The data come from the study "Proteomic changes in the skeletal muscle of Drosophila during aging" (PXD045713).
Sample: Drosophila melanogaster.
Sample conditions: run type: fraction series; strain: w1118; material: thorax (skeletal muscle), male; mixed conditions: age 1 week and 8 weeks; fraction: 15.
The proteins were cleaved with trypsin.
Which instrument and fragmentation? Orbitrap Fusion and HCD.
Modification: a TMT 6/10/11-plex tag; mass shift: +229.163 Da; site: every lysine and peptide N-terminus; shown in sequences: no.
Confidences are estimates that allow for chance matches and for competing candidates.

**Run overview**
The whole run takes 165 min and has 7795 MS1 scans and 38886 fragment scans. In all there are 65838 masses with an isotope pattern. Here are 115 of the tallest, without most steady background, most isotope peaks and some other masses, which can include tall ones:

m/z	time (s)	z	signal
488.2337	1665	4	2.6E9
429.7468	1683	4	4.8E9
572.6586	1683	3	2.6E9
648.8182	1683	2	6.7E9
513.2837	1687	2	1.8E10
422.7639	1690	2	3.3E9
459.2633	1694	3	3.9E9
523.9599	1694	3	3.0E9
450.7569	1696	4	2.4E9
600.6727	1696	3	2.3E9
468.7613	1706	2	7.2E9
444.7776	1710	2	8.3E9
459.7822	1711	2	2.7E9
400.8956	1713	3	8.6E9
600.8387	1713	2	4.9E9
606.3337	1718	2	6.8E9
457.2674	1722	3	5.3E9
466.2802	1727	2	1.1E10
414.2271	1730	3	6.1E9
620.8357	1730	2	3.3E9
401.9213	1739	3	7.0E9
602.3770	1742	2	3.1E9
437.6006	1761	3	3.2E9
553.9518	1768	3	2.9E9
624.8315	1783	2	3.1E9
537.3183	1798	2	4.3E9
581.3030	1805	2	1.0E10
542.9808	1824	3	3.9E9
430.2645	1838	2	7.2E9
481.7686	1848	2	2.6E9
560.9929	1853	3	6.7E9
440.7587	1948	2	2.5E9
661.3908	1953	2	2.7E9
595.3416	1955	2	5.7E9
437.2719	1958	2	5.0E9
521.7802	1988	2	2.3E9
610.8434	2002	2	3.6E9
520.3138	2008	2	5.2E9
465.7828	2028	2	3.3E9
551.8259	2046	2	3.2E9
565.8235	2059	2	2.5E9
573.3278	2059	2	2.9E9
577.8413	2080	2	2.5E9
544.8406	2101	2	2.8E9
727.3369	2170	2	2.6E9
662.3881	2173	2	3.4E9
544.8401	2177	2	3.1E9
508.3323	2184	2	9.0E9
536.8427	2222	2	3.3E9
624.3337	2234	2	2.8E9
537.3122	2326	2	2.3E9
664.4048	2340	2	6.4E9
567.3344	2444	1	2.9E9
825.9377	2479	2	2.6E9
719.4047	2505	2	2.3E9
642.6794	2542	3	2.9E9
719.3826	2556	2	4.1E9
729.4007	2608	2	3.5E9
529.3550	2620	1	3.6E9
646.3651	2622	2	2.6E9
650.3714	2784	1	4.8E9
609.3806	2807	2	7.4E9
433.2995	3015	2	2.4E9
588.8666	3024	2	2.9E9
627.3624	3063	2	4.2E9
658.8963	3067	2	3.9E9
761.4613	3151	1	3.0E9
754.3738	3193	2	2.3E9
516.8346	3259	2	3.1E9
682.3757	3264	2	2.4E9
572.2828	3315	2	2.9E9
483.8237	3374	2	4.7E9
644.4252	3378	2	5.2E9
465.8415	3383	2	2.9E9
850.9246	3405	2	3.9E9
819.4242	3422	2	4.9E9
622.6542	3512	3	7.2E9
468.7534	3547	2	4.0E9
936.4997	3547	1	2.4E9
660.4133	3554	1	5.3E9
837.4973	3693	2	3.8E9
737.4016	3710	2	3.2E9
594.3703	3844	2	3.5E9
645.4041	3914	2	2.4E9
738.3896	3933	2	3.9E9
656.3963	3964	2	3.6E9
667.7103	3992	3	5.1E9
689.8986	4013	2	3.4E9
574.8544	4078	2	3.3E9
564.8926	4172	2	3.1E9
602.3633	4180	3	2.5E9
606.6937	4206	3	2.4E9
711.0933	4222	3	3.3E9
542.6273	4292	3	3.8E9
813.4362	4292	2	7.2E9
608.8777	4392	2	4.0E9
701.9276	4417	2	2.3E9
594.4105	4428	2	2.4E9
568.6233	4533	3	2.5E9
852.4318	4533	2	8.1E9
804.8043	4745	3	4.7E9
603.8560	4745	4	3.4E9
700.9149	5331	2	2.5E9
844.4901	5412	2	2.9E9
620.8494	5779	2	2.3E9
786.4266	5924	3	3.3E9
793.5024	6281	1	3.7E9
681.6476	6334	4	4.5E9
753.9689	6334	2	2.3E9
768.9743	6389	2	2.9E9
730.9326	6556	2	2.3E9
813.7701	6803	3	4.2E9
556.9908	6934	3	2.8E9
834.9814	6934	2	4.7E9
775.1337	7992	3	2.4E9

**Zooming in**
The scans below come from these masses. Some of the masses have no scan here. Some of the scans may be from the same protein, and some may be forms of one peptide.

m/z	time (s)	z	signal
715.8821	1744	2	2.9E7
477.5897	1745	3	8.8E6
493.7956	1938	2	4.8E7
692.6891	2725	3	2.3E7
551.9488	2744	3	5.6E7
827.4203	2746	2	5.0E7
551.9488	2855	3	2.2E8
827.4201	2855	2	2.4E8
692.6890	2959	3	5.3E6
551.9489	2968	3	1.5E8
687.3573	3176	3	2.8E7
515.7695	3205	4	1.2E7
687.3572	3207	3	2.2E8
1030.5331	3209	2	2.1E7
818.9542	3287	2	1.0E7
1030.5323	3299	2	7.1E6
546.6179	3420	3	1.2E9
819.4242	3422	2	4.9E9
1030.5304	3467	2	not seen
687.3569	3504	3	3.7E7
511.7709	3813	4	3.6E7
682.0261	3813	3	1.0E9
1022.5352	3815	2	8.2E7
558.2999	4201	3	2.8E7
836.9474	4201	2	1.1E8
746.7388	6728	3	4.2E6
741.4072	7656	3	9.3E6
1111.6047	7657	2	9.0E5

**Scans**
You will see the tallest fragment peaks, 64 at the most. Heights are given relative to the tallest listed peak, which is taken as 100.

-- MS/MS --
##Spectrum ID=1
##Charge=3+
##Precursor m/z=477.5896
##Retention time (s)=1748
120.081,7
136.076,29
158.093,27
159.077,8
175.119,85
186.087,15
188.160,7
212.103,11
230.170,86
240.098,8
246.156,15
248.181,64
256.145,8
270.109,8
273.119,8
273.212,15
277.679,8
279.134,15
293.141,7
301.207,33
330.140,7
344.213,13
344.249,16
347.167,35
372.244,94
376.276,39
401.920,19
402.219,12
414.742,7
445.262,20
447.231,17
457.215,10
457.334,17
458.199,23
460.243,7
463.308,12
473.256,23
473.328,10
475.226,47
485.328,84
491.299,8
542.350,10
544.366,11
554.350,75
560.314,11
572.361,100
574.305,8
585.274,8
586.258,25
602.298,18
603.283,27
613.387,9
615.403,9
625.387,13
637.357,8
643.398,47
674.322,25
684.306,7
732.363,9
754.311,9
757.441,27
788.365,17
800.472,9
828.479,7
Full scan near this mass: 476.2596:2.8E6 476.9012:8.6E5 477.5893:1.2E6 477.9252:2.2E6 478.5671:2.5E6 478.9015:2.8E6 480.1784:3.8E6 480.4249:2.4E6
Best match: AALSANAQQGDR
Certainty: 99%
Competing matches: none
Source protein: Man(5)GlcNAc(2)-PP-dolichol translocation protein RFT1 (CG3149, Q9Y123)
Fragment assignments: 158.09 y1-NH3, 159.08 int. SA, 175.12 y1, 186.09 int. AN, 230.17 whole tag, 273.12 y2-NH3, 273.21 a1, 293.14 y5-H2O(2+), 301.21 b1, 330.14 y3-NH3, 344.25 a2, 347.17 y3, 372.24 b2, 457.22 y4-H2O, 457.33 a3, 458.20 y4-NH3, 475.23 y4, 485.33 b3, 544.37 a4, 554.35 b4-H2O, 572.36 b4, 585.27 y5-H2O, 586.26 y5-NH3, 603.28 y5, 615.40 a5, 625.39 b5-H2O, 643.40 b5, 674.32 y6, 757.44 b6, 788.37 y7, 828.48 b7

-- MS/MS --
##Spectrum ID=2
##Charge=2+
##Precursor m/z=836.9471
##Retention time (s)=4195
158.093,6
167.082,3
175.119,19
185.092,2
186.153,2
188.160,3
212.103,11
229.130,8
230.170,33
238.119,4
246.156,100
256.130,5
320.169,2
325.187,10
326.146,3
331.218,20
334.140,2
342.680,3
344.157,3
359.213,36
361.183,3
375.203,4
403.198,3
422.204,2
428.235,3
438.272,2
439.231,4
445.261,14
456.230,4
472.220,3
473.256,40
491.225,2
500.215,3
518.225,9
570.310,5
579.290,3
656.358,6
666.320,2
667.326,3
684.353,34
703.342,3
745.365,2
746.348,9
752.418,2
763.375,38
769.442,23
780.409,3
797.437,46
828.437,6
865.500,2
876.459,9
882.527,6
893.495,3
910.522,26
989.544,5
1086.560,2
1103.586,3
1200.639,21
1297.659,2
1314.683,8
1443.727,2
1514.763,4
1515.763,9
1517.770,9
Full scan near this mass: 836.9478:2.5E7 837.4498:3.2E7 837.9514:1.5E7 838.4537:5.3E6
Best match: ENPNLIPSAFDAR
Certainty: 99%
Competing matches: none
Source protein: RH49324p (COX5B, Q86NN8)
Fragment assignments: 158.09 y1-NH3, 167.08 int. PS-H2O, 175.12 y1, 185.09 int. PS, 212.10 int. NP, 229.13 y2-NH3, 230.17 whole tag, 238.12 int. PSA-H2O, 246.16 y2, 256.13 int. PSA, 325.19 int. PNL, 326.15 int. NPN, 331.22 a1, 334.14 int. AFD, 344.16 y3-NH3, 359.21 b1, 361.18 y3, 403.20 int. PSAF, 438.27 int. PNLI, 439.23 int. NPNL, 445.26 a2, 456.23 b2-NH3, 473.26 b2, 491.23 y4-NH3, 518.23 int. PSAFD, 570.31 b3, 579.29 y5, 656.36 a4, 666.32 y6, 667.33 b4-NH3, 684.35 b4, 745.37 y7-H2O, 746.35 y7-NH3, 763.38 y7, 769.44 a5, 780.41 b5-NH3, 797.44 b5, 828.44 prec-NH3(2+), 876.46 y8, 882.53 a6, 893.50 b6-NH3, 910.52 b6, 989.54 y9, 1086.56 y10-NH3, 1103.59 y10, 1200.64 y11, 1297.66 y12-NH3, 1314.68 y12

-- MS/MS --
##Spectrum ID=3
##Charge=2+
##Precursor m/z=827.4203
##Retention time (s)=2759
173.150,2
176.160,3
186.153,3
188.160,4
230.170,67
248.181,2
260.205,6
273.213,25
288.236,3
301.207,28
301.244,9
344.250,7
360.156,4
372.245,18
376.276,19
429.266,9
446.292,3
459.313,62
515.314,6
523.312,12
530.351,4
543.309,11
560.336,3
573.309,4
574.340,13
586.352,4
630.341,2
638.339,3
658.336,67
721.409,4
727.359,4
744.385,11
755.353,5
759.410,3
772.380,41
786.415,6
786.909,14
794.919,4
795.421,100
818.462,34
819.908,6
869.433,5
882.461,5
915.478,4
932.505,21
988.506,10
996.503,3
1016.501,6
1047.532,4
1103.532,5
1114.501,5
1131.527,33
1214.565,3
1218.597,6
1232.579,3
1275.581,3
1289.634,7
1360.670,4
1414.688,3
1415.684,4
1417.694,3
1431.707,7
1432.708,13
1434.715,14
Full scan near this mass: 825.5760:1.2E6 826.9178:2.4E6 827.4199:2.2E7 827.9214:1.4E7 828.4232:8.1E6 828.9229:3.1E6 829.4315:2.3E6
Best match: AAGNDNPFDM[Oxidation]K
Certainty: 99%
Competing matches: none
Source protein: RH49324p (COX5B, Q86NN8)
Fragment assignments: 230.17 whole tag, 273.21 a1, 301.21 b1, 344.25 a2, 360.16 int. PFD, 372.25 b2, 376.28 y1, 429.27 b3, 459.31 y2-CH4SO, 515.31 a4, 523.31 y2, 543.31 b4, 574.34 y3-CH4SO, 630.34 a5, 638.34 y3, 658.34 b5, 721.41 y4-CH4SO, 744.39 a6, 755.35 b6-NH3, 772.38 b6, 795.42 prec-CH4SO(2+), 818.46 y5-CH4SO, 869.43 b7, 882.46 y5, 932.51 y6-CH4SO, 988.51 a8, 996.50 y6, 1016.50 b8, 1047.53 y7-CH4SO, 1103.53 a9, 1114.50 b9-NH3, 1131.53 b9, 1214.57 b10-CH4SO, 1218.60 y9-CH4SO, 1289.63 y10-CH4SO

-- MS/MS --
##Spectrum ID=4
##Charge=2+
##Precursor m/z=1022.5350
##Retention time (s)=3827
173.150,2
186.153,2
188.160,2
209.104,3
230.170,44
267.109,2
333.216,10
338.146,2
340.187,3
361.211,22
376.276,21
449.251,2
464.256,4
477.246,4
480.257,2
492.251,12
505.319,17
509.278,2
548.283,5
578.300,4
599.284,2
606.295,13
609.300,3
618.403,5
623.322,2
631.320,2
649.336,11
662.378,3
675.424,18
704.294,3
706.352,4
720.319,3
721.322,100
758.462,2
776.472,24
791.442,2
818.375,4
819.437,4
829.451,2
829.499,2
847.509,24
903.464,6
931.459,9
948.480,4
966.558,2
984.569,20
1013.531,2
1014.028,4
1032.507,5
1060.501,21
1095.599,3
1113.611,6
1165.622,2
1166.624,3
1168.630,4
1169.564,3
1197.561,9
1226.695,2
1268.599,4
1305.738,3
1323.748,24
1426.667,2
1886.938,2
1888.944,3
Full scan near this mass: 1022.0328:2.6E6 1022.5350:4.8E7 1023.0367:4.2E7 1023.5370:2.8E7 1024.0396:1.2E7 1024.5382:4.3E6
Best match: MMNDPLEHATGIEK
Certainty: 99%
Competing matches: none
Source protein: RH49324p (COX5B, Q86NN8)
Fragment assignments: 209.10 int. HA, 230.17 whole tag, 267.11 int. EH, 333.22 a1, 338.15 int. EHA, 340.19 int. PLE, 361.21 b1, 376.28 y1, 464.26 a2, 477.25 int. PLEH, 492.25 b2, 505.32 y2, 548.28 int. PLEHA, 578.30 a3, 599.28 b8(2+), 606.30 b3, 618.40 y3, 662.38 y10(2+), 675.42 y4, 704.29 b4-NH3, 721.32 b4, 758.46 y5-H2O, 776.47 y5, 818.38 b5, 829.50 y6-H2O, 847.51 y6, 903.46 a6, 931.46 b6, 966.56 y7-H2O, 984.57 y7, 1013.53 prec-H2O(2+), 1014.03 prec-NH3(2+), 1032.51 a7, 1060.50 b7, 1095.60 y8-H2O, 1113.61 y8, 1169.56 a8, 1197.56 b8, 1226.70 y9, 1268.60 b9, 1305.74 y10-H2O, 1323.75 y10, 1426.67 b11

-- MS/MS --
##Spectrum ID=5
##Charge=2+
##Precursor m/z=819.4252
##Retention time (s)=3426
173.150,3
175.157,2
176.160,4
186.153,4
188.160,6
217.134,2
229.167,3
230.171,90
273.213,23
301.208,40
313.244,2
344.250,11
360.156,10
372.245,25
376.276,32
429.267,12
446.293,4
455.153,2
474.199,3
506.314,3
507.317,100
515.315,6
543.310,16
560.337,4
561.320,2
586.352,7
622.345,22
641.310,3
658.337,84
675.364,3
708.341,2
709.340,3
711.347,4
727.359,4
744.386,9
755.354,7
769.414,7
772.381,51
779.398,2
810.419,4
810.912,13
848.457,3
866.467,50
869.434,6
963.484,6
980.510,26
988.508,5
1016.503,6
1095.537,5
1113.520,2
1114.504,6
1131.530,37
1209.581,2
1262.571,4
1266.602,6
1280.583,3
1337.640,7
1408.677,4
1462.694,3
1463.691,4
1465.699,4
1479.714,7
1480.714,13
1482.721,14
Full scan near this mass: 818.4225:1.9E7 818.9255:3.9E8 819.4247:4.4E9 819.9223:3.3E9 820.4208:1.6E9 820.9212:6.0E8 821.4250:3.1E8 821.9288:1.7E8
Relative to scan 3, the neutral mass is about 15.99 Da lighter. The peaks in common include that scan's b3, b4, b5, b6, b7, b8, b9 and y1. Moved by the same mass: that scan's y2 to 507.32, y3 to 622.35, y5 to 866.47, y6 to 980.51.
Best match: AAGNDNPFDMK
Certainty: 99%
Competing matches: none
Source protein: RH49324p (COX5B, Q86NN8)
Fragment assignments: 230.17 whole tag, 273.21 a1, 301.21 b1, 344.25 a2, 360.16 int. PFD, 372.25 b2, 376.28 y1, 429.27 b3, 474.20 int. DNPF, 507.32 y2, 515.32 a4, 543.31 b4, 622.35 y3, 641.31 b5-NH3, 658.34 b5, 744.39 a6, 755.35 b6-NH3, 769.41 y4, 772.38 b6, 810.42 prec-H2O(2+), 810.91 prec-NH3(2+), 848.46 y5-H2O, 866.47 y5, 869.43 b7, 963.48 y6-NH3, 980.51 y6, 988.51 a8, 1016.50 b8, 1095.54 y7, 1113.52 b9-H2O, 1114.50 b9-NH3, 1131.53 b9, 1209.58 y8, 1262.57 b10, 1266.60 y9, 1337.64 y10

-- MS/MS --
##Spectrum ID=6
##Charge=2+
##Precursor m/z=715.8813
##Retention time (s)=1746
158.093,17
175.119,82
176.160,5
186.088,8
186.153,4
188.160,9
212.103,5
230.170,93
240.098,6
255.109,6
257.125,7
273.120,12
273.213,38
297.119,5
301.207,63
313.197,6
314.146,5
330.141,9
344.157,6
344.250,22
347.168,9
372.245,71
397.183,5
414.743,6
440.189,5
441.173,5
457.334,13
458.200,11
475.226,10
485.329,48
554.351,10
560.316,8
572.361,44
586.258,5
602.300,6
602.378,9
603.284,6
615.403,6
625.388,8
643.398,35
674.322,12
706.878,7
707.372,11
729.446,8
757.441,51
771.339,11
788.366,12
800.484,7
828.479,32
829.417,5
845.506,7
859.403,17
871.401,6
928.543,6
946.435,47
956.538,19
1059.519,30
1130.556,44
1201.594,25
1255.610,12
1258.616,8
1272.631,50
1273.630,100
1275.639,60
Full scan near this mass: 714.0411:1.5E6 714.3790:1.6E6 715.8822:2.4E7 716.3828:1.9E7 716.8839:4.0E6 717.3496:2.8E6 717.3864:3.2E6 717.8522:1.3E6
The same neutral mass as scan 1, in a different charge state and at about the same time. The peaks in common include that scan's b6, b7, y1, y3, y4, y5, y6 and y7.
Best match: AALSANAQQGDR
Certainty: 99%
Competing matches: none
Source protein: Man(5)GlcNAc(2)-PP-dolichol translocation protein RFT1 (CG3149, Q9Y123)
Fragment assignments: 158.09 y1-NH3, 175.12 y1, 186.09 int. AN, 230.17 whole tag, 257.13 int. QQ, 273.12 y2-NH3, 273.21 a1, 301.21 b1, 314.15 int. NAQ, 330.14 y3-NH3, 344.16 int. SANA, 344.25 a2, 347.17 y3, 372.25 b2, 457.33 a3, 458.20 y4-NH3, 475.23 y4, 485.33 b3, 554.35 b4-H2O, 572.36 b4, 586.26 y5-NH3, 603.28 y5, 615.40 a5, 625.39 b5-H2O, 643.40 b5, 674.32 y6, 706.88 prec-H2O(2+), 707.37 prec-NH3(2+), 729.45 a6, 757.44 b6, 771.34 y7-NH3, 788.37 y7, 800.48 a7, 828.48 b7, 859.40 y8, 928.54 a8, 946.44 y9, 956.54 b8, 1059.52 y10, 1130.56 y11

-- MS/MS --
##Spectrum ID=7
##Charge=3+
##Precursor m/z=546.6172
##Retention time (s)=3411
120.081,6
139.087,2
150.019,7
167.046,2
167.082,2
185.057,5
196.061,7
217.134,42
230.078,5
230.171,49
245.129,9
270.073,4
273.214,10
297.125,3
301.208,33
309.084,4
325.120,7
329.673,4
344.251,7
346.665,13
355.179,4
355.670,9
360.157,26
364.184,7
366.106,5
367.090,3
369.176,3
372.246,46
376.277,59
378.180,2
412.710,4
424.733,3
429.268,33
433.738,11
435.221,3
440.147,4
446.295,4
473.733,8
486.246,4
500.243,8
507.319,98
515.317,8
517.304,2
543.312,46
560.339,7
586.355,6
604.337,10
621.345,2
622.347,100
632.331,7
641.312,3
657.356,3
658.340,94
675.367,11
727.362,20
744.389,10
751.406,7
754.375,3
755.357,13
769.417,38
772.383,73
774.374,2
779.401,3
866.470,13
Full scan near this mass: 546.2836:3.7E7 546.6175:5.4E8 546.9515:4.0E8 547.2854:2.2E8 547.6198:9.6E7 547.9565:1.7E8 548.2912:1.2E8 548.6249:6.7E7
Same neutral mass as scan 5, in a different charge state and at about the same time. Shared peaks include that scan's b4, b5, b6, y1, y2, y3, y4 and y5.
Best match: AAGNDNPFDMK
Certainty: 99%
Competing matches: none
Source protein: RH49324p (COX5B, Q86NN8)
Fragment assignments: 120.08 imm(F), 217.13 int. PF-CO, 230.08 int. ND, 230.17 whole tag, 245.13 int. PF, 273.21 a1, 301.21 b1, 344.25 a2, 360.16 int. PFD, 372.25 b2, 376.28 y1, 424.73 y5-H2O(2+), 429.27 b3, 433.74 y5(2+), 507.32 y2, 515.32 a4, 543.31 b4, 604.34 y3-H2O, 622.35 y3, 641.31 b5-NH3, 658.34 b5, 744.39 a6, 751.41 y4-H2O, 754.38 b6-H2O, 755.36 b6-NH3, 769.42 y4, 772.38 b6, 866.47 y5

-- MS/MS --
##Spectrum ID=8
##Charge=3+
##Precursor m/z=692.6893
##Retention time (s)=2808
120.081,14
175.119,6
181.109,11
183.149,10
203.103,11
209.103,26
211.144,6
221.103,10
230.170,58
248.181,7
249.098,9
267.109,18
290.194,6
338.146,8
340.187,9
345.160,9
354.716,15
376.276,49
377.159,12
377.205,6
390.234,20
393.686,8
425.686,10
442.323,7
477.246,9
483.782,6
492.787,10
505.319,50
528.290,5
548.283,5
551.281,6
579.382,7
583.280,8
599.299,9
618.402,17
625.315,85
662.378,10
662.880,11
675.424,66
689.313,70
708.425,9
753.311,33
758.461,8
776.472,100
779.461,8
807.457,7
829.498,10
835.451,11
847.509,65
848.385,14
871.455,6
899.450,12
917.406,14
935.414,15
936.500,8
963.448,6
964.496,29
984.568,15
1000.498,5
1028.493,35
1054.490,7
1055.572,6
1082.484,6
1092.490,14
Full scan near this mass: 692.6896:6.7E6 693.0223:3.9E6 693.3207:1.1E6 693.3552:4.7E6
Against scan 4, this peptide measures about 31.99 Da heavier. The peaks in common include scan 4's y1, y2, y3, y4, y5, y6, y7 and y10(2+). Shifted by that mass: scan 4's b4 to 753.31, b6 to 963.45, b7 to 1092.49.
Best match: M[Oxidation]M[Oxidation]NDPLEHATGIEK
Certainty: 99%
Competing matches: none
Source protein: RH49324p (COX5B, Q86NN8)
Fragment assignments: 230.17 whole tag, 338.15 int. EHA, 340.19 int. PLE, 376.28 y1, 377.21 b1, 477.25 int. PLEH, 483.78 y7-H2O(2+), 492.79 y7(2+), 505.32 y2, 548.28 int. PLEHA, 618.40 y3, 662.38 y10(2+), 662.88 y10(2+)+i, 675.42 y4, 689.31 b4-CH4SO, 753.31 b4, 758.46 y5-H2O, 776.47 y5, 829.50 y6-H2O, 847.51 y6, 899.45 b6-CH4SO, 963.45 b6, 984.57 y7, 1028.49 b7-CH4SO, 1092.49 b7

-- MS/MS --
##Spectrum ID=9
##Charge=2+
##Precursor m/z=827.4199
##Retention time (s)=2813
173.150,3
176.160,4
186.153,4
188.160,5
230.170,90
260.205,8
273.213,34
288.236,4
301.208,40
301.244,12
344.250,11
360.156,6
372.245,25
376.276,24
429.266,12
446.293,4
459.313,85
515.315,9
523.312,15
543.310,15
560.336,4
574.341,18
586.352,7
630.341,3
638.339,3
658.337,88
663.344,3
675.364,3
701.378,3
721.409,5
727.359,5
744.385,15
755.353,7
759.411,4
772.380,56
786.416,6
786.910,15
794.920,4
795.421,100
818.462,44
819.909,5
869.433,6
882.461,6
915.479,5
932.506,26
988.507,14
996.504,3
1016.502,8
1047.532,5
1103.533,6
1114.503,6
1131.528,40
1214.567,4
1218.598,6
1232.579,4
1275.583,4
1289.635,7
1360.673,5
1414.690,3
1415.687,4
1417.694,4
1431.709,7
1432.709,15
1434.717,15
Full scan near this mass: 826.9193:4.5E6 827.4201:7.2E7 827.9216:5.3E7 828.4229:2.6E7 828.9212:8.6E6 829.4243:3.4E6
Same precursor as scan 3. Shared peaks include scan 3's b7, b8, b9, y1, y2, y3, y5 and y6.
Best match: AAGNDNPFDM[Oxidation]K
Certainty: 99%
Competing matches: none
Source protein: RH49324p (COX5B, Q86NN8)
Fragment assignments: 230.17 whole tag, 273.21 a1, 301.21 b1, 344.25 a2, 360.16 int. PFD, 372.25 b2, 376.28 y1, 429.27 b3, 459.31 y2-CH4SO, 515.32 a4, 523.31 y2, 543.31 b4, 574.34 y3-CH4SO, 630.34 a5, 638.34 y3, 658.34 b5, 721.41 y4-CH4SO, 744.39 a6, 755.35 b6-NH3, 772.38 b6, 795.42 prec-CH4SO(2+), 818.46 y5-CH4SO, 869.43 b7, 882.46 y5, 932.51 y6-CH4SO, 988.51 a8, 996.50 y6, 1016.50 b8, 1047.53 y7-CH4SO, 1103.53 a9, 1114.50 b9-NH3, 1131.53 b9, 1214.57 b10-CH4SO, 1218.60 y9-CH4SO, 1289.64 y10-CH4SO

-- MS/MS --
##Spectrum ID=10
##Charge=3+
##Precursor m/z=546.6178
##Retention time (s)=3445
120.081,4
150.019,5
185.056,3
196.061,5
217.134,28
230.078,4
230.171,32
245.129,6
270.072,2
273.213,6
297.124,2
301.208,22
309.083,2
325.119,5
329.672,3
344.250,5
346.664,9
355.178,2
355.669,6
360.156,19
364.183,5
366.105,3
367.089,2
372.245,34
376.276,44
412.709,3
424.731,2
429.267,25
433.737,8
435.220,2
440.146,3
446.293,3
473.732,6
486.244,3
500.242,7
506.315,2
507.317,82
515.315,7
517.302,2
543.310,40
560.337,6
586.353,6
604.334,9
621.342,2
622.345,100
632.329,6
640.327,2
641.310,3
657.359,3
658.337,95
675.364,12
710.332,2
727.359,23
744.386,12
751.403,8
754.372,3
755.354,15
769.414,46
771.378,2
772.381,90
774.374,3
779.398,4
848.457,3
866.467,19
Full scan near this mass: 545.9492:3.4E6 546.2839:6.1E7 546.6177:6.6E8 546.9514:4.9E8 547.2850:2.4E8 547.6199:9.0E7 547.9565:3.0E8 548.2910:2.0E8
Same precursor as scan 7. Shared peaks include that scan's b5, b6, y1, y2, y3, y4, y5 and y5(2+).
Best match: AAGNDNPFDMK
Certainty: 99%
Competing matches: none
Source protein: RH49324p (COX5B, Q86NN8)
Fragment assignments: 120.08 imm(F), 217.13 int. PF-CO, 230.08 int. ND, 230.17 whole tag, 245.13 int. PF, 273.21 a1, 301.21 b1, 344.25 a2, 360.16 int. PFD, 372.25 b2, 376.28 y1, 424.73 y5-H2O(2+), 429.27 b3, 433.74 y5(2+), 507.32 y2, 515.32 a4, 543.31 b4, 604.33 y3-H2O, 622.35 y3, 640.33 b5-H2O, 641.31 b5-NH3, 658.34 b5, 744.39 a6, 751.40 y4-H2O, 754.37 b6-H2O, 755.35 b6-NH3, 769.41 y4, 772.38 b6, 848.46 y5-H2O, 866.47 y5

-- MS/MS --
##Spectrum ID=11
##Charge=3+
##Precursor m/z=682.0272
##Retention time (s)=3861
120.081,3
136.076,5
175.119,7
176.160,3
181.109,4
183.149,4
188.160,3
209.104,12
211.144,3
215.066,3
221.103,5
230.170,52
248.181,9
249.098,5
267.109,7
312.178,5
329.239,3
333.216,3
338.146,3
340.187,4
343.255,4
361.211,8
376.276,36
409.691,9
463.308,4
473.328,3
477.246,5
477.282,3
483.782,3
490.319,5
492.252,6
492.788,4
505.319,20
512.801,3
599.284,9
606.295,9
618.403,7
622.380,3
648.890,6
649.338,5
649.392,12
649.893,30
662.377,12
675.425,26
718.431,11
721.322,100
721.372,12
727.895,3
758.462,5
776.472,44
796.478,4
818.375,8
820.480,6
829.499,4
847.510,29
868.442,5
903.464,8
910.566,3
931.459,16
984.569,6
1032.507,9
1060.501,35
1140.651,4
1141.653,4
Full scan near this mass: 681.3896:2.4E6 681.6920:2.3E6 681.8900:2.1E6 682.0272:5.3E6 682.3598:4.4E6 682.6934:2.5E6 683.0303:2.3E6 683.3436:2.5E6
Same neutral mass as scan 4, in a different charge state. The peaks in common include that scan's y1, y2, y3, y4, y5, y6, y7 and y10(2+).
Best match: MMNDPLEHATGIEK
Certainty: 99%
Competing matches: none
Source protein: RH49324p (COX5B, Q86NN8)
Fragment assignments: 181.11 int. HA-CO, 183.15 int. PL-CO, 209.10 int. HA, 211.14 int. PL, 230.17 whole tag, 249.10 int. EH-H2O, 267.11 int. EH, 333.22 a1, 338.15 int. EHA, 340.19 int. PLE, 361.21 b1, 376.28 y1, 477.25 int. PLEH, 483.78 y7-H2O(2+), 492.25 b2, 492.79 y7(2+), 505.32 y2, 599.28 b8(2+), 606.30 b3, 618.40 y3, 662.38 y10(2+), 675.43 y4, 721.32 b4, 758.46 y5-H2O, 776.47 y5, 818.38 b5, 829.50 y6-H2O, 847.51 y6, 903.46 a6, 931.46 b6, 984.57 y7, 1032.51 a7, 1060.50 b7

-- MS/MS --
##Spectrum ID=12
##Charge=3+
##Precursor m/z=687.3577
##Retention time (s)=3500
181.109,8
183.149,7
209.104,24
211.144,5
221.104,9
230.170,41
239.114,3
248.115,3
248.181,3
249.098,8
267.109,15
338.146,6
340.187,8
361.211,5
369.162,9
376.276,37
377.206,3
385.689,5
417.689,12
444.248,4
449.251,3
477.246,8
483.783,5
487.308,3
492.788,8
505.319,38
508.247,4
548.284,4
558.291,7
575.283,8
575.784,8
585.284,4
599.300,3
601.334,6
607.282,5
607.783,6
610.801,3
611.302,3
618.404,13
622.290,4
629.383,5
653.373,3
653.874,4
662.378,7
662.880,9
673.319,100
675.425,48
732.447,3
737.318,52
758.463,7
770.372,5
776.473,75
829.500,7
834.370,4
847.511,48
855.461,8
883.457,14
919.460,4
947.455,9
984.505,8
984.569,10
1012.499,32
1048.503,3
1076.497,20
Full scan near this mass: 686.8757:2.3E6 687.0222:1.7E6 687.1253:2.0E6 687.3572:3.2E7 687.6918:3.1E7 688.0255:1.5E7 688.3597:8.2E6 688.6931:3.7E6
Compared with scan 8, the neutral mass is about 15.99 Da lighter. Shared peaks include that scan's y2, y3, y4, y5, y6, y7, y7(2+) and y10(2+). Shifted by that mass: that scan's b1 to 361.21, b4 to 737.32, b6 to 947.46, b7 to 1076.50.
Best match: MM[Oxidation]NDPLEHATGIEK
Certainty: 60%
Competing matches: M[Oxidation]MNDPLEHATGIEK 35%
The site of the modification is ambiguous.
Source protein: RH49324p (COX5B, Q86NN8)
Fragment assignments, assuming the first: 181.11 int. HA-CO, 183.15 int. PL-CO, 209.10 int. HA, 211.14 int. PL, 230.17 whole tag, 239.11 int. EH-CO, 249.10 int. EH-H2O, 267.11 int. EH, 338.15 int. EHA, 340.19 int. PLE, 361.21 b1, 376.28 y1, 444.25 b2-CH4SO, 477.25 int. PLEH, 483.78 y7-H2O(2+), 487.31 y2-H2O, 492.79 y7(2+), 505.32 y2, 508.25 b2, 548.28 int. PLEHA, 558.29 b3-CH4SO, 607.28 b8(2+), 607.78 b8(2+)+i, 618.40 y3, 622.29 b3, 653.37 y10-H2O(2+), 653.87 y10-H2O(2+)+i, 662.38 y10(2+), 662.88 y10(2+)+i, 673.32 b4-CH4SO, 675.43 y4, 737.32 b4, 758.46 y5-H2O, 770.37 b5-CH4SO, 776.47 y5, 829.50 y6-H2O, 834.37 b5, 847.51 y6, 883.46 b6-CH4SO, 919.46 a6, 947.46 b6, 984.57 y7, 1012.50 b7-CH4SO, 1048.50 a7, 1076.50 b7

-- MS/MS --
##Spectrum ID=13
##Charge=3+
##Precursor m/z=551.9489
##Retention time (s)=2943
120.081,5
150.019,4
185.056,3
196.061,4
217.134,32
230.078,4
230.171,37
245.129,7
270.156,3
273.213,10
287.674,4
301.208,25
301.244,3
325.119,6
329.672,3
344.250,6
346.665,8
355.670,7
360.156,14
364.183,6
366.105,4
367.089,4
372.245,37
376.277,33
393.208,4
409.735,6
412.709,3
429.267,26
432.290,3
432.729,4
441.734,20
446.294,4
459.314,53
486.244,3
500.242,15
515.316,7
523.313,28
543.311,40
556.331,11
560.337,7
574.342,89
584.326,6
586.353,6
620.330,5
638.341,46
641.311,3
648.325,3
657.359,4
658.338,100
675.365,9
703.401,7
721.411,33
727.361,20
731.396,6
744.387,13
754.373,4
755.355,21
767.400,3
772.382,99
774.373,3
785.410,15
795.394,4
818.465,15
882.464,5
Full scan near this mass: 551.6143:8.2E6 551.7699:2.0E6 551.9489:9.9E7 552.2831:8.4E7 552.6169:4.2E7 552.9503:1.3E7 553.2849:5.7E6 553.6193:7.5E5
Same neutral mass as scan 9, at another charge, but 2 min later. Recurring here: scan 9's b3, b4, b5, b6, y1, y2, y3 and y5.
Best match: AAGNDNPFDM[Oxidation]K
Certainty: 99%
Competing matches: none
Source protein: RH49324p (COX5B, Q86NN8)
Fragment assignments: 120.08 imm(F), 217.13 int. PF-CO, 230.08 int. ND, 230.17 whole tag, 245.13 int. PF, 273.21 a1, 301.21 b1, 344.25 a2, 360.16 int. PFD, 372.25 b2, 376.28 y1, 393.21 y4(2+), 409.74 y5-CH4SO(2+), 429.27 b3, 432.73 y5-H2O(2+), 441.73 y5(2+), 459.31 y2-CH4SO, 515.32 a4, 523.31 y2, 543.31 b4, 574.34 y3-CH4SO, 620.33 y3-H2O, 638.34 y3, 641.31 b5-NH3, 658.34 b5, 721.41 y4-CH4SO, 744.39 a6, 754.37 b6-H2O, 755.36 b6-NH3, 767.40 y4-H2O, 772.38 b6, 785.41 y4, 818.47 y5-CH4SO, 882.46 y5

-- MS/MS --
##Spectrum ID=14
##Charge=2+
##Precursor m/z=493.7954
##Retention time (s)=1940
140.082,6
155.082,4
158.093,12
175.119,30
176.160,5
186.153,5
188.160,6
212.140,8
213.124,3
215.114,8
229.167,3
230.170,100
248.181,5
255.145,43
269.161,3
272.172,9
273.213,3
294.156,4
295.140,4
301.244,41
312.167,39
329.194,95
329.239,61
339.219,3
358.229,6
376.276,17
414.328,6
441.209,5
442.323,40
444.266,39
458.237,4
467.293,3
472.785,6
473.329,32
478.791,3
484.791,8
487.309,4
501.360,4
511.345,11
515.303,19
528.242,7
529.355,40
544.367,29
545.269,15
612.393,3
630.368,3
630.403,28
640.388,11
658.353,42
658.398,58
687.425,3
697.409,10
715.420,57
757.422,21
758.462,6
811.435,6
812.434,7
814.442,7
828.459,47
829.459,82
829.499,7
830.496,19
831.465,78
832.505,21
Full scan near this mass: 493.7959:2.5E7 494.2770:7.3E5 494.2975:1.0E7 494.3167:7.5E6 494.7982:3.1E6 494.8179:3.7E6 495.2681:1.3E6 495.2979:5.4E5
Best match: VISEGPR
Certainty: 99%
Competing matches: none
Source protein: Uncharacterized protein, isoform E (CG31149, A0A0B4K760)
Fragment assignments: 155.08 int. GP, 158.09 y1-NH3, 175.12 y1, 230.17 whole tag, 255.15 y2-NH3, 272.17 y2, 301.24 a1, 312.17 y3-NH3, 329.19 y3, 329.24 b1, 414.33 a2, 441.21 y4-NH3, 442.32 b2, 458.24 y4, 484.79 prec-H2O(2+), 501.36 a3, 511.35 b3-H2O, 528.24 y5-NH3, 529.36 b3, 545.27 y5, 630.40 a4, 640.39 b4-H2O, 658.35 y6, 658.40 b4, 687.43 a5, 697.41 b5-H2O, 715.42 b5

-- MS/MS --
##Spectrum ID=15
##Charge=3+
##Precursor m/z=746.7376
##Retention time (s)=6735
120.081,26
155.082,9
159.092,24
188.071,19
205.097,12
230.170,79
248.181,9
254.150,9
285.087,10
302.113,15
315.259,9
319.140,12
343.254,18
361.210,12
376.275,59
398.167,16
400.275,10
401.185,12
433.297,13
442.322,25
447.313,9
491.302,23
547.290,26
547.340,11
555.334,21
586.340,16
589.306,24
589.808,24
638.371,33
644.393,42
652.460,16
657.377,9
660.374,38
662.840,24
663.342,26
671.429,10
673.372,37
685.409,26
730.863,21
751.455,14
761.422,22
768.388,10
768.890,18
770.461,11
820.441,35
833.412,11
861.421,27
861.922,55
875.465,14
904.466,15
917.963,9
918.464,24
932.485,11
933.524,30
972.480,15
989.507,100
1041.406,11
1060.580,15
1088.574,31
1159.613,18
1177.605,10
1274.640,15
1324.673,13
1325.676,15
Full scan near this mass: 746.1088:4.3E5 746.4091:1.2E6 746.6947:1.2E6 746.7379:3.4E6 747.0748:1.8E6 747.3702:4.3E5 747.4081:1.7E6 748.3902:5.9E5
Best match: QLSDFLPGVM[Oxidation]FNPNGK
Certainty: 85%
Competing matches: something else 15%
Source protein: Man(5)GlcNAc(2)-PP-dolichol translocation protein RFT1 (CG3149, Q9Y123)
Fragment assignments: 120.08 imm(F), 230.17 whole tag, 376.28 y1, 433.30 y2, 547.34 y3, 644.39 y4, 673.37 b4, 820.44 b5, 932.49 y15-NH3(2+), 933.52 b6

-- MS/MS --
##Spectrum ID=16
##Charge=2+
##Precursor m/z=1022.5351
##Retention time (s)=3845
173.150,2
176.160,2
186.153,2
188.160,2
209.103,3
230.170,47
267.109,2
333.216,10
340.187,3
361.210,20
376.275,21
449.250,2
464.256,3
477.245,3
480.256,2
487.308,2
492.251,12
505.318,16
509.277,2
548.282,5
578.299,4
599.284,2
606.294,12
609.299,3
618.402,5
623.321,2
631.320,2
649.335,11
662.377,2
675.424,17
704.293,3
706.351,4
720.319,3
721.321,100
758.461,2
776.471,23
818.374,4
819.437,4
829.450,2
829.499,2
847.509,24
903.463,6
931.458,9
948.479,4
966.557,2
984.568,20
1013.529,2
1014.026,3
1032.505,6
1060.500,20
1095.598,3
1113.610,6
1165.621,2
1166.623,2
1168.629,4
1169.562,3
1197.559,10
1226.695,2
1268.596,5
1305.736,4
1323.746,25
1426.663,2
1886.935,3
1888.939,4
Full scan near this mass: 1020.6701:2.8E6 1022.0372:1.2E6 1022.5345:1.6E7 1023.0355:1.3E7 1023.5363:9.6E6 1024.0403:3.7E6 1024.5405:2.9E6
Same precursor as scan 4 and at about the same time. Shared peaks include scan 4's y4, y5, y6, y7, y8, y9, y10 and y10(2+).
Best match: MMNDPLEHATGIEK
Certainty: 99%
Competing matches: none
Source protein: RH49324p (COX5B, Q86NN8)
Fragment assignments: 209.10 int. HA, 230.17 whole tag, 267.11 int. EH, 333.22 a1, 340.19 int. PLE, 361.21 b1, 376.28 y1, 464.26 a2, 477.25 int. PLEH, 487.31 y2-H2O, 492.25 b2, 505.32 y2, 548.28 int. PLEHA, 578.30 a3, 599.28 b8(2+), 606.29 b3, 618.40 y3, 662.38 y10(2+), 675.42 y4, 704.29 b4-NH3, 721.32 b4, 758.46 y5-H2O, 776.47 y5, 818.37 b5, 829.50 y6-H2O, 847.51 y6, 903.46 a6, 931.46 b6, 966.56 y7-H2O, 984.57 y7, 1013.53 prec-H2O(2+), 1014.03 prec-NH3(2+), 1032.51 a7, 1060.50 b7, 1095.60 y8-H2O, 1113.61 y8, 1169.56 a8, 1197.56 b8, 1226.70 y9, 1268.60 b9, 1305.74 y10-H2O, 1323.75 y10, 1426.66 b11

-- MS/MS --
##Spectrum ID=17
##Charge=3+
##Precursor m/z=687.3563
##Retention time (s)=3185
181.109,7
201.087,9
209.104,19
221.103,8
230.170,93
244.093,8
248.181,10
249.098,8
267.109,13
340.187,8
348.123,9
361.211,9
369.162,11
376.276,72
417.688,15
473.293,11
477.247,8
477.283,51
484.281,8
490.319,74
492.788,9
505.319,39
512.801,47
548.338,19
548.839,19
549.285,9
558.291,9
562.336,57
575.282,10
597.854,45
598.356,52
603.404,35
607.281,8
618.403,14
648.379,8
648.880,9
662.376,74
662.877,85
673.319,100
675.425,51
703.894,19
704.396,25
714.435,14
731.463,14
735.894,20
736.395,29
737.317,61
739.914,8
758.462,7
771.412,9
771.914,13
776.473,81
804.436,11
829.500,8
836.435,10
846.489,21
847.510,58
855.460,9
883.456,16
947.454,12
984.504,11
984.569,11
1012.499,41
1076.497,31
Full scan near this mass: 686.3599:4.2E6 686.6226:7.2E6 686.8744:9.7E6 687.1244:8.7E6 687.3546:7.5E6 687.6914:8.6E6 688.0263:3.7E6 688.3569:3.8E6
Against scan 8, the neutral mass is about 16.00 Da lighter. Recurring here: scan 8's y2, y3, y4, y5, y6, y7, y7(2+) and y10(2+). Moved by the same mass: scan 8's b1 to 361.21, b4 to 737.32, b6 to 947.45, b7 to 1076.50.
Best match: MM[Oxidation]NDPLEHATGIEK
Certainty: 80%
Competing matches: M[Oxidation]MNDPLEHATGIEK 15%
The site of the modification is ambiguous.
Source protein: RH49324p (COX5B, Q86NN8)
Fragment assignments, assuming the first: 230.17 whole tag, 340.19 int. PLE, 361.21 b1, 376.28 y1, 477.25 int. PLEH, 492.79 y7(2+), 505.32 y2, 558.29 b3-CH4SO, 607.28 b8(2+), 618.40 y3, 662.38 y10(2+), 662.88 y10(2+)+i, 673.32 b4-CH4SO, 675.43 y4, 737.32 b4, 758.46 y5-H2O, 776.47 y5, 829.50 y6-H2O, 847.51 y6, 883.46 b6-CH4SO, 947.45 b6, 984.57 y7, 1012.50 b7-CH4SO, 1076.50 b7

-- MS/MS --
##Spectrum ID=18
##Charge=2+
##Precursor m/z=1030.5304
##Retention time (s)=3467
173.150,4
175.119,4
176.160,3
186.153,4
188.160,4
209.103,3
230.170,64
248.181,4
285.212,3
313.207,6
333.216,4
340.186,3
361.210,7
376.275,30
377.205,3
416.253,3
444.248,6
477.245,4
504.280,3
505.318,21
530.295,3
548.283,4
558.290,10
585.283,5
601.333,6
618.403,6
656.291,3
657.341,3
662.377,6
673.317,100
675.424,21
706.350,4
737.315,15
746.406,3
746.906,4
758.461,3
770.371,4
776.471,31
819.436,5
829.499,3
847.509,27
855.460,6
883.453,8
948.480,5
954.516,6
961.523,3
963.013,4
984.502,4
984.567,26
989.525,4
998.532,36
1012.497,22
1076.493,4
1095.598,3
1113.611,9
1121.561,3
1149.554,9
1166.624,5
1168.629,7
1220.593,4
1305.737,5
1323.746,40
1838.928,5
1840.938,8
Relative to scan 8, this peptide measures about 16.00 Da lighter. The peaks in common include scan 8's y1, y2, y3, y4, y5, y6, y7 and y10(2+). Shifted by that mass: that scan's b4 to 737.32, b7 to 1076.49.
Best match: M[Oxidation]MNDPLEHATGIEK
Certainty: 70%
Competing matches: MM[Oxidation]NDPLEHATGIEK 30%
The site of the modification is ambiguous.
Source protein: RH49324p (COX5B, Q86NN8)
Fragment assignments, assuming the first: 230.17 whole tag, 340.19 int. PLE, 376.28 y1, 377.21 b1, 444.25 b2-CH4SO, 477.25 int. PLEH, 505.32 y2, 548.28 int. PLEHA, 558.29 b3-CH4SO, 618.40 y3, 662.38 y10(2+), 673.32 b4-CH4SO, 675.42 y4, 737.32 b4, 758.46 y5-H2O, 770.37 b5-CH4SO, 776.47 y5, 829.50 y6-H2O, 847.51 y6, 883.45 b6-CH4SO, 984.57 y7, 998.53 prec-CH4SO(2+), 1012.50 b7-CH4SO, 1076.49 b7, 1095.60 y8-H2O, 1113.61 y8, 1149.55 b8-CH4SO, 1220.59 b9-CH4SO, 1305.74 y10-H2O, 1323.75 y10

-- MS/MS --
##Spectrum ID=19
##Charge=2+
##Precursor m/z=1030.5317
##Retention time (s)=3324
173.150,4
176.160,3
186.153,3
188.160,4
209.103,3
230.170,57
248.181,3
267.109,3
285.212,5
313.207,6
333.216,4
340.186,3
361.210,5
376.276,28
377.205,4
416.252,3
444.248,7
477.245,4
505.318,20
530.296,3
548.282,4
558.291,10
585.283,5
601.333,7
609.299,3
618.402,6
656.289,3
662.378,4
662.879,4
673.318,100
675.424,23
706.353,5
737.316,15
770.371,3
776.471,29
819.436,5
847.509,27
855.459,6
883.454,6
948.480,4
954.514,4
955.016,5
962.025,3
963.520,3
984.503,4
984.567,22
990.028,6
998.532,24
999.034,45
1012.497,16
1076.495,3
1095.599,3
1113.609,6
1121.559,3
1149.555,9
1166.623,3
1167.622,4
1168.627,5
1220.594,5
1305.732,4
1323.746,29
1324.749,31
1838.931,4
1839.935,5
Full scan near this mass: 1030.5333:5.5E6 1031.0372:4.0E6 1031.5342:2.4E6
Compared with scan 8, this peptide measures about 16.00 Da lighter. The peaks in common include that scan's y1, y2, y3, y4, y5, y6, y7 and y10(2+). Moved by the same mass: that scan's b4 to 737.32, b7 to 1076.50.
Best match: M[Oxidation]MNDPLEHATGIEK
Certainty: 60%
Competing matches: MM[Oxidation]NDPLEHATGIEK 40%
The site of the modification is ambiguous.
Source protein: RH49324p (COX5B, Q86NN8)
Fragment assignments, assuming the first: 230.17 whole tag, 340.19 int. PLE, 376.28 y1, 377.21 b1, 444.25 b2-CH4SO, 477.25 int. PLEH, 505.32 y2, 548.28 int. PLEHA, 558.29 b3-CH4SO, 618.40 y3, 662.38 y10(2+), 662.88 y10(2+)+i, 673.32 b4-CH4SO, 675.42 y4, 737.32 b4, 770.37 b5-CH4SO, 776.47 y5, 847.51 y6, 883.45 b6-CH4SO, 984.57 y7, 998.53 prec-CH4SO(2+), 999.03 prec-CH4SO(2+)+i, 1012.50 b7-CH4SO, 1076.50 b7, 1095.60 y8-H2O, 1113.61 y8, 1149.56 b8-CH4SO, 1220.59 b9-CH4SO, 1305.73 y10-H2O, 1323.75 y10, 1324.75 y10+i

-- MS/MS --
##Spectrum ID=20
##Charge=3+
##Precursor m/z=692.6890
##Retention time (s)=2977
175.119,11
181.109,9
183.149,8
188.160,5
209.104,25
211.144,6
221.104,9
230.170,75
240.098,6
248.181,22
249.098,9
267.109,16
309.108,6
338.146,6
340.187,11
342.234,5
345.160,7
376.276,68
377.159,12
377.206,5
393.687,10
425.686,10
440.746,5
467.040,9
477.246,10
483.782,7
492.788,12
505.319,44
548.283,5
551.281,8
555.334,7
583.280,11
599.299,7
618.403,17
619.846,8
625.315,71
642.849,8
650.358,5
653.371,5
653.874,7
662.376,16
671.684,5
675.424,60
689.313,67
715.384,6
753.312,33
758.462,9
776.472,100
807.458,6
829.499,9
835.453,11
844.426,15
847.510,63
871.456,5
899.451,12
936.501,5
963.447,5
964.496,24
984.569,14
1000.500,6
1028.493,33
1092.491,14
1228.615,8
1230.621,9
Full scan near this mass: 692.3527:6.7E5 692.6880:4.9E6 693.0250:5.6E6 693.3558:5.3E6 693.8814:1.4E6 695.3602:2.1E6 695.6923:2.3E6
Same precursor as scan 8, but 3 min later. Recurring here: scan 8's y2, y3, y4, y5, y6, y7, y7(2+) and y10(2+).
Best match: M[Oxidation]M[Oxidation]NDPLEHATGIEK
Certainty: 99%
Competing matches: none
Source protein: RH49324p (COX5B, Q86NN8)
Fragment assignments: 181.11 int. HA-CO, 183.15 int. PL-CO, 209.10 int. HA, 211.14 int. PL, 230.17 whole tag, 249.10 int. EH-H2O, 267.11 int. EH, 338.15 int. EHA, 340.19 int. PLE, 376.28 y1, 377.21 b1, 477.25 int. PLEH, 483.78 y7-H2O(2+), 492.79 y7(2+), 505.32 y2, 548.28 int. PLEHA, 618.40 y3, 653.37 y10-H2O(2+), 653.87 y10-H2O(2+)+i, 662.38 y10(2+), 675.42 y4, 689.31 b4-CH4SO, 753.31 b4, 758.46 y5-H2O, 776.47 y5, 829.50 y6-H2O, 847.51 y6, 899.45 b6-CH4SO, 963.45 b6, 984.57 y7, 1028.49 b7-CH4SO, 1092.49 b7

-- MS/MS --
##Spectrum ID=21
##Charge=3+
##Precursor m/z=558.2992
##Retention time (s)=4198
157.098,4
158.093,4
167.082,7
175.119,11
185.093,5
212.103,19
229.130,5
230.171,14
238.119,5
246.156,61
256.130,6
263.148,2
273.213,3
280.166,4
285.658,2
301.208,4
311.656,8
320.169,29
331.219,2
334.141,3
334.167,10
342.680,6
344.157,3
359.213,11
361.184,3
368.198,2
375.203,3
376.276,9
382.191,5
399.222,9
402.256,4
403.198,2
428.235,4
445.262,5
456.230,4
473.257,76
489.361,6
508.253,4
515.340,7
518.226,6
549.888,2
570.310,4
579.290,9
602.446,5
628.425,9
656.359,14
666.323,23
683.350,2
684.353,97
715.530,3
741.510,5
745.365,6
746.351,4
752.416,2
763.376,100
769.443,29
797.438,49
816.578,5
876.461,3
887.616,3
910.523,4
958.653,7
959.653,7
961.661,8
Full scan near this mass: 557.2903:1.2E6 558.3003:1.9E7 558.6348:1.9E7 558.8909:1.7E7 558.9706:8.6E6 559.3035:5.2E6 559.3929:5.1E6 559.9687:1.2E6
Same neutral mass as scan 2, at another charge and at about the same time. Shared peaks include that scan's b6, y1, y2, y3, y5, y6, y7 and y8.
Best match: ENPNLIPSAFDAR
Certainty: 99%
Competing matches: none
Source protein: RH49324p (COX5B, Q86NN8)
Fragment assignments: 157.10 int. PS-CO, 158.09 y1-NH3, 167.08 int. PS-H2O, 175.12 y1, 185.09 int. PS, 212.10 int. NP, 229.13 y2-NH3, 230.17 whole tag, 238.12 int. PSA-H2O, 246.16 y2, 256.13 int. PSA, 331.22 a1, 334.14 int. AFD, 344.16 y3-NH3, 359.21 b1, 361.18 y3, 382.19 y7(2+), 403.20 int. PSAF, 445.26 a2, 456.23 b2-NH3, 473.26 b2, 508.25 y4, 518.23 int. PSAFD, 570.31 b3, 579.29 y5, 656.36 a4, 666.32 y6, 684.35 b4, 745.37 y7-H2O, 746.35 y7-NH3, 763.38 y7, 769.44 a5, 797.44 b5, 876.46 y8, 910.52 b6

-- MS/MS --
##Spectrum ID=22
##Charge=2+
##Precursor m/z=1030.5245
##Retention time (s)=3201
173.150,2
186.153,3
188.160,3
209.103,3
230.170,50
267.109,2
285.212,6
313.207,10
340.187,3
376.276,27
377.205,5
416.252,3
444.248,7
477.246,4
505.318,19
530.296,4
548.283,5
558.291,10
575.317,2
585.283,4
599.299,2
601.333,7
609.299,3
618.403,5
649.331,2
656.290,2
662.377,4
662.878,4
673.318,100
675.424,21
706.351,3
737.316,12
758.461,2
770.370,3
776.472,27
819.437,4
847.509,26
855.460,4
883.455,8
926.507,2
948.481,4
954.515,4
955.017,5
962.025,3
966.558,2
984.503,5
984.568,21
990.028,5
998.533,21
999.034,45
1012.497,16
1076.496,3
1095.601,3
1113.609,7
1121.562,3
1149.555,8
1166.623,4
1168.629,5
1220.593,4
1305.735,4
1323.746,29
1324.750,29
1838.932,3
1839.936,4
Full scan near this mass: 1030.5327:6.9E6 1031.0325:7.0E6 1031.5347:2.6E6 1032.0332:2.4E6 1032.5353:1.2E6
Against scan 20, this peptide measures about 16.01 Da lighter. The peaks in common include scan 20's y1, y2, y3, y4, y5, y6, y7 and y10(2+). Moved by the same mass: that scan's b4 to 737.32, b7 to 1076.50.
Best match: M[Oxidation]MNDPLEHATGIEK
Certainty: 90%
Competing matches: none
Source protein: RH49324p (COX5B, Q86NN8)
Fragment assignments: 230.17 whole tag, 340.19 int. PLE, 376.28 y1, 377.21 b1, 444.25 b2-CH4SO, 477.25 int. PLEH, 505.32 y2, 548.28 int. PLEHA, 558.29 b3-CH4SO, 618.40 y3, 649.33 int. PLEHAT, 662.38 y10(2+), 662.88 y10(2+)+i, 673.32 b4-CH4SO, 675.42 y4, 737.32 b4, 758.46 y5-H2O, 770.37 b5-CH4SO, 776.47 y5, 847.51 y6, 883.46 b6-CH4SO, 966.56 y7-H2O, 984.57 y7, 998.53 prec-CH4SO(2+), 999.03 prec-CH4SO(2+)+i, 1012.50 b7-CH4SO, 1076.50 b7, 1095.60 y8-H2O, 1113.61 y8, 1149.56 b8-CH4SO, 1220.59 b9-CH4SO, 1305.74 y10-H2O, 1323.75 y10, 1324.75 y10+i

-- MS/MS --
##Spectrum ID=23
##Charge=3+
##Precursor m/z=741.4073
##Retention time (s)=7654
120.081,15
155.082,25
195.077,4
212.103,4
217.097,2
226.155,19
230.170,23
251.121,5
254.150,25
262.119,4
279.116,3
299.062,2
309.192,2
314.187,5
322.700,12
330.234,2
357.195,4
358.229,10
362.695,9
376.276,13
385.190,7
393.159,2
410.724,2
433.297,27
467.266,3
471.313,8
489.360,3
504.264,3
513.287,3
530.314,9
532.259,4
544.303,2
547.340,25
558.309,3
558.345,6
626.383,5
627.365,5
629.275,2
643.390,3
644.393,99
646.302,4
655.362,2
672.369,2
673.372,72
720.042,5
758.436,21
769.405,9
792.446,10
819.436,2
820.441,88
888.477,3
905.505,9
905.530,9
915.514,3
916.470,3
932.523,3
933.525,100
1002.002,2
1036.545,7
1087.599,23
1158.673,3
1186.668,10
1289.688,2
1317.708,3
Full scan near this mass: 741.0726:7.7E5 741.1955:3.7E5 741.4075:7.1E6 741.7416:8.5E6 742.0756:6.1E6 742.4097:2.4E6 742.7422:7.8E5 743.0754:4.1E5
Compared with scan 15, this peptide measures about 15.99 Da lighter. Shared peaks include that scan's b4, b5, b6, y1, y2, y3 and y4.
Best match: QLSDFLPGVMFNPNGK
Certainty: 99%
Competing matches: none
Source protein: Man(5)GlcNAc(2)-PP-dolichol translocation protein RFT1 (CG3149, Q9Y123)
Fragment assignments: 120.08 imm(F), 155.08 int. PG, 212.10 int. NP, 230.17 whole tag, 251.12 int. MF-CO, 254.15 int. PGV, 262.12 int. FN, 279.12 int. MF, 314.19 y4-NH3(2+), 322.70 y4(2+), 330.23 a1, 358.23 b1, 376.28 y1, 385.19 int. PGVM, 393.16 int. MFN, 433.30 y2, 471.31 b2, 530.31 y3-NH3, 532.26 int. PGVMF, 547.34 y3, 558.35 b3, 626.38 y4-H2O, 627.37 y4-NH3, 644.39 y4, 646.30 int. PGVMFN, 655.36 b4-H2O, 673.37 b4, 758.44 y5, 792.45 a5, 820.44 b5, 888.48 y6-NH3, 905.51 y6, 905.53 a6, 915.51 b6-H2O, 933.53 b6, 1036.55 y7, 1087.60 b8, 1158.67 a9, 1186.67 b9, 1289.69 y10, 1317.71 b10

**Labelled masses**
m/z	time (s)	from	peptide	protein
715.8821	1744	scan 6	AALSANAQQGDR	CG3149
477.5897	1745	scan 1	AALSANAQQGDR	CG3149
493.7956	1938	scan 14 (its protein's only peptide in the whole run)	VISEGPR	Uncharacterized protein, isoform E (A0A0B4K760) (rests on one peptide)
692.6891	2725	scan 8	M[Oxidation]M[Oxidation]NDPLEHATGIEK	COX5B
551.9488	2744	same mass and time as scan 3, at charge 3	AAGNDNPFDM[Oxidation]K	COX5B
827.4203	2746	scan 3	AAGNDNPFDM[Oxidation]K	COX5B
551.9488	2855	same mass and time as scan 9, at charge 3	AAGNDNPFDM[Oxidation]K	COX5B
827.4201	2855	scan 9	AAGNDNPFDM[Oxidation]K	COX5B
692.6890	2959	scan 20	M[Oxidation]M[Oxidation]NDPLEHATGIEK	COX5B
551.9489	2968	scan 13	AAGNDNPFDM[Oxidation]K	COX5B
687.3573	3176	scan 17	MM[Oxidation]NDPLEHATGIEK (site uncertain)	COX5B
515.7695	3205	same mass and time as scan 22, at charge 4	M[Oxidation]MNDPLEHATGIEK	COX5B
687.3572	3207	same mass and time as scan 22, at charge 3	M[Oxidation]MNDPLEHATGIEK	COX5B
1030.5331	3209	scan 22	M[Oxidation]MNDPLEHATGIEK	COX5B
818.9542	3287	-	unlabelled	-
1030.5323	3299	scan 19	M[Oxidation]MNDPLEHATGIEK (site uncertain)	COX5B
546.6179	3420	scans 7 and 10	AAGNDNPFDMK	COX5B
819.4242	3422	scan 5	AAGNDNPFDMK	COX5B
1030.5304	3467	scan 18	M[Oxidation]MNDPLEHATGIEK (site uncertain)	COX5B
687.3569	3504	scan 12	MM[Oxidation]NDPLEHATGIEK (site uncertain)	COX5B
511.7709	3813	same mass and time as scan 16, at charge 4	MMNDPLEHATGIEK	COX5B
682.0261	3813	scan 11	MMNDPLEHATGIEK	COX5B
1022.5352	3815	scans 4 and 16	MMNDPLEHATGIEK	COX5B
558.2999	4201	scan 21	ENPNLIPSAFDAR	COX5B
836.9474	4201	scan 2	ENPNLIPSAFDAR	COX5B
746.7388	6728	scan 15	QLSDFLPGVM[Oxidation]FNPNGK	CG3149
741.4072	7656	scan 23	QLSDFLPGVMFNPNGK	CG3149
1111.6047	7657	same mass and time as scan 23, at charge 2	QLSDFLPGVMFNPNGK	CG3149

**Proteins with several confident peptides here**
- Scans 1, 6, 15 and 23: 2 peptides of Man(5)GlcNAc(2)-PP-dolichol translocation protein RFT1 (CG3149, Q9Y123). These scans cover residues 68-79 and 244-259 of its 556 residues.
- Scans 2, 3, 4, 5, 7, 8, 9, 10, 11, 12, 13, 16, 17, 18, 19, 20, 21 and 22: 3 peptides of RH49324p (COX5B, Q86NN8). These scans cover residues 62-75, 82-92 and 102-114 of its 154 residues.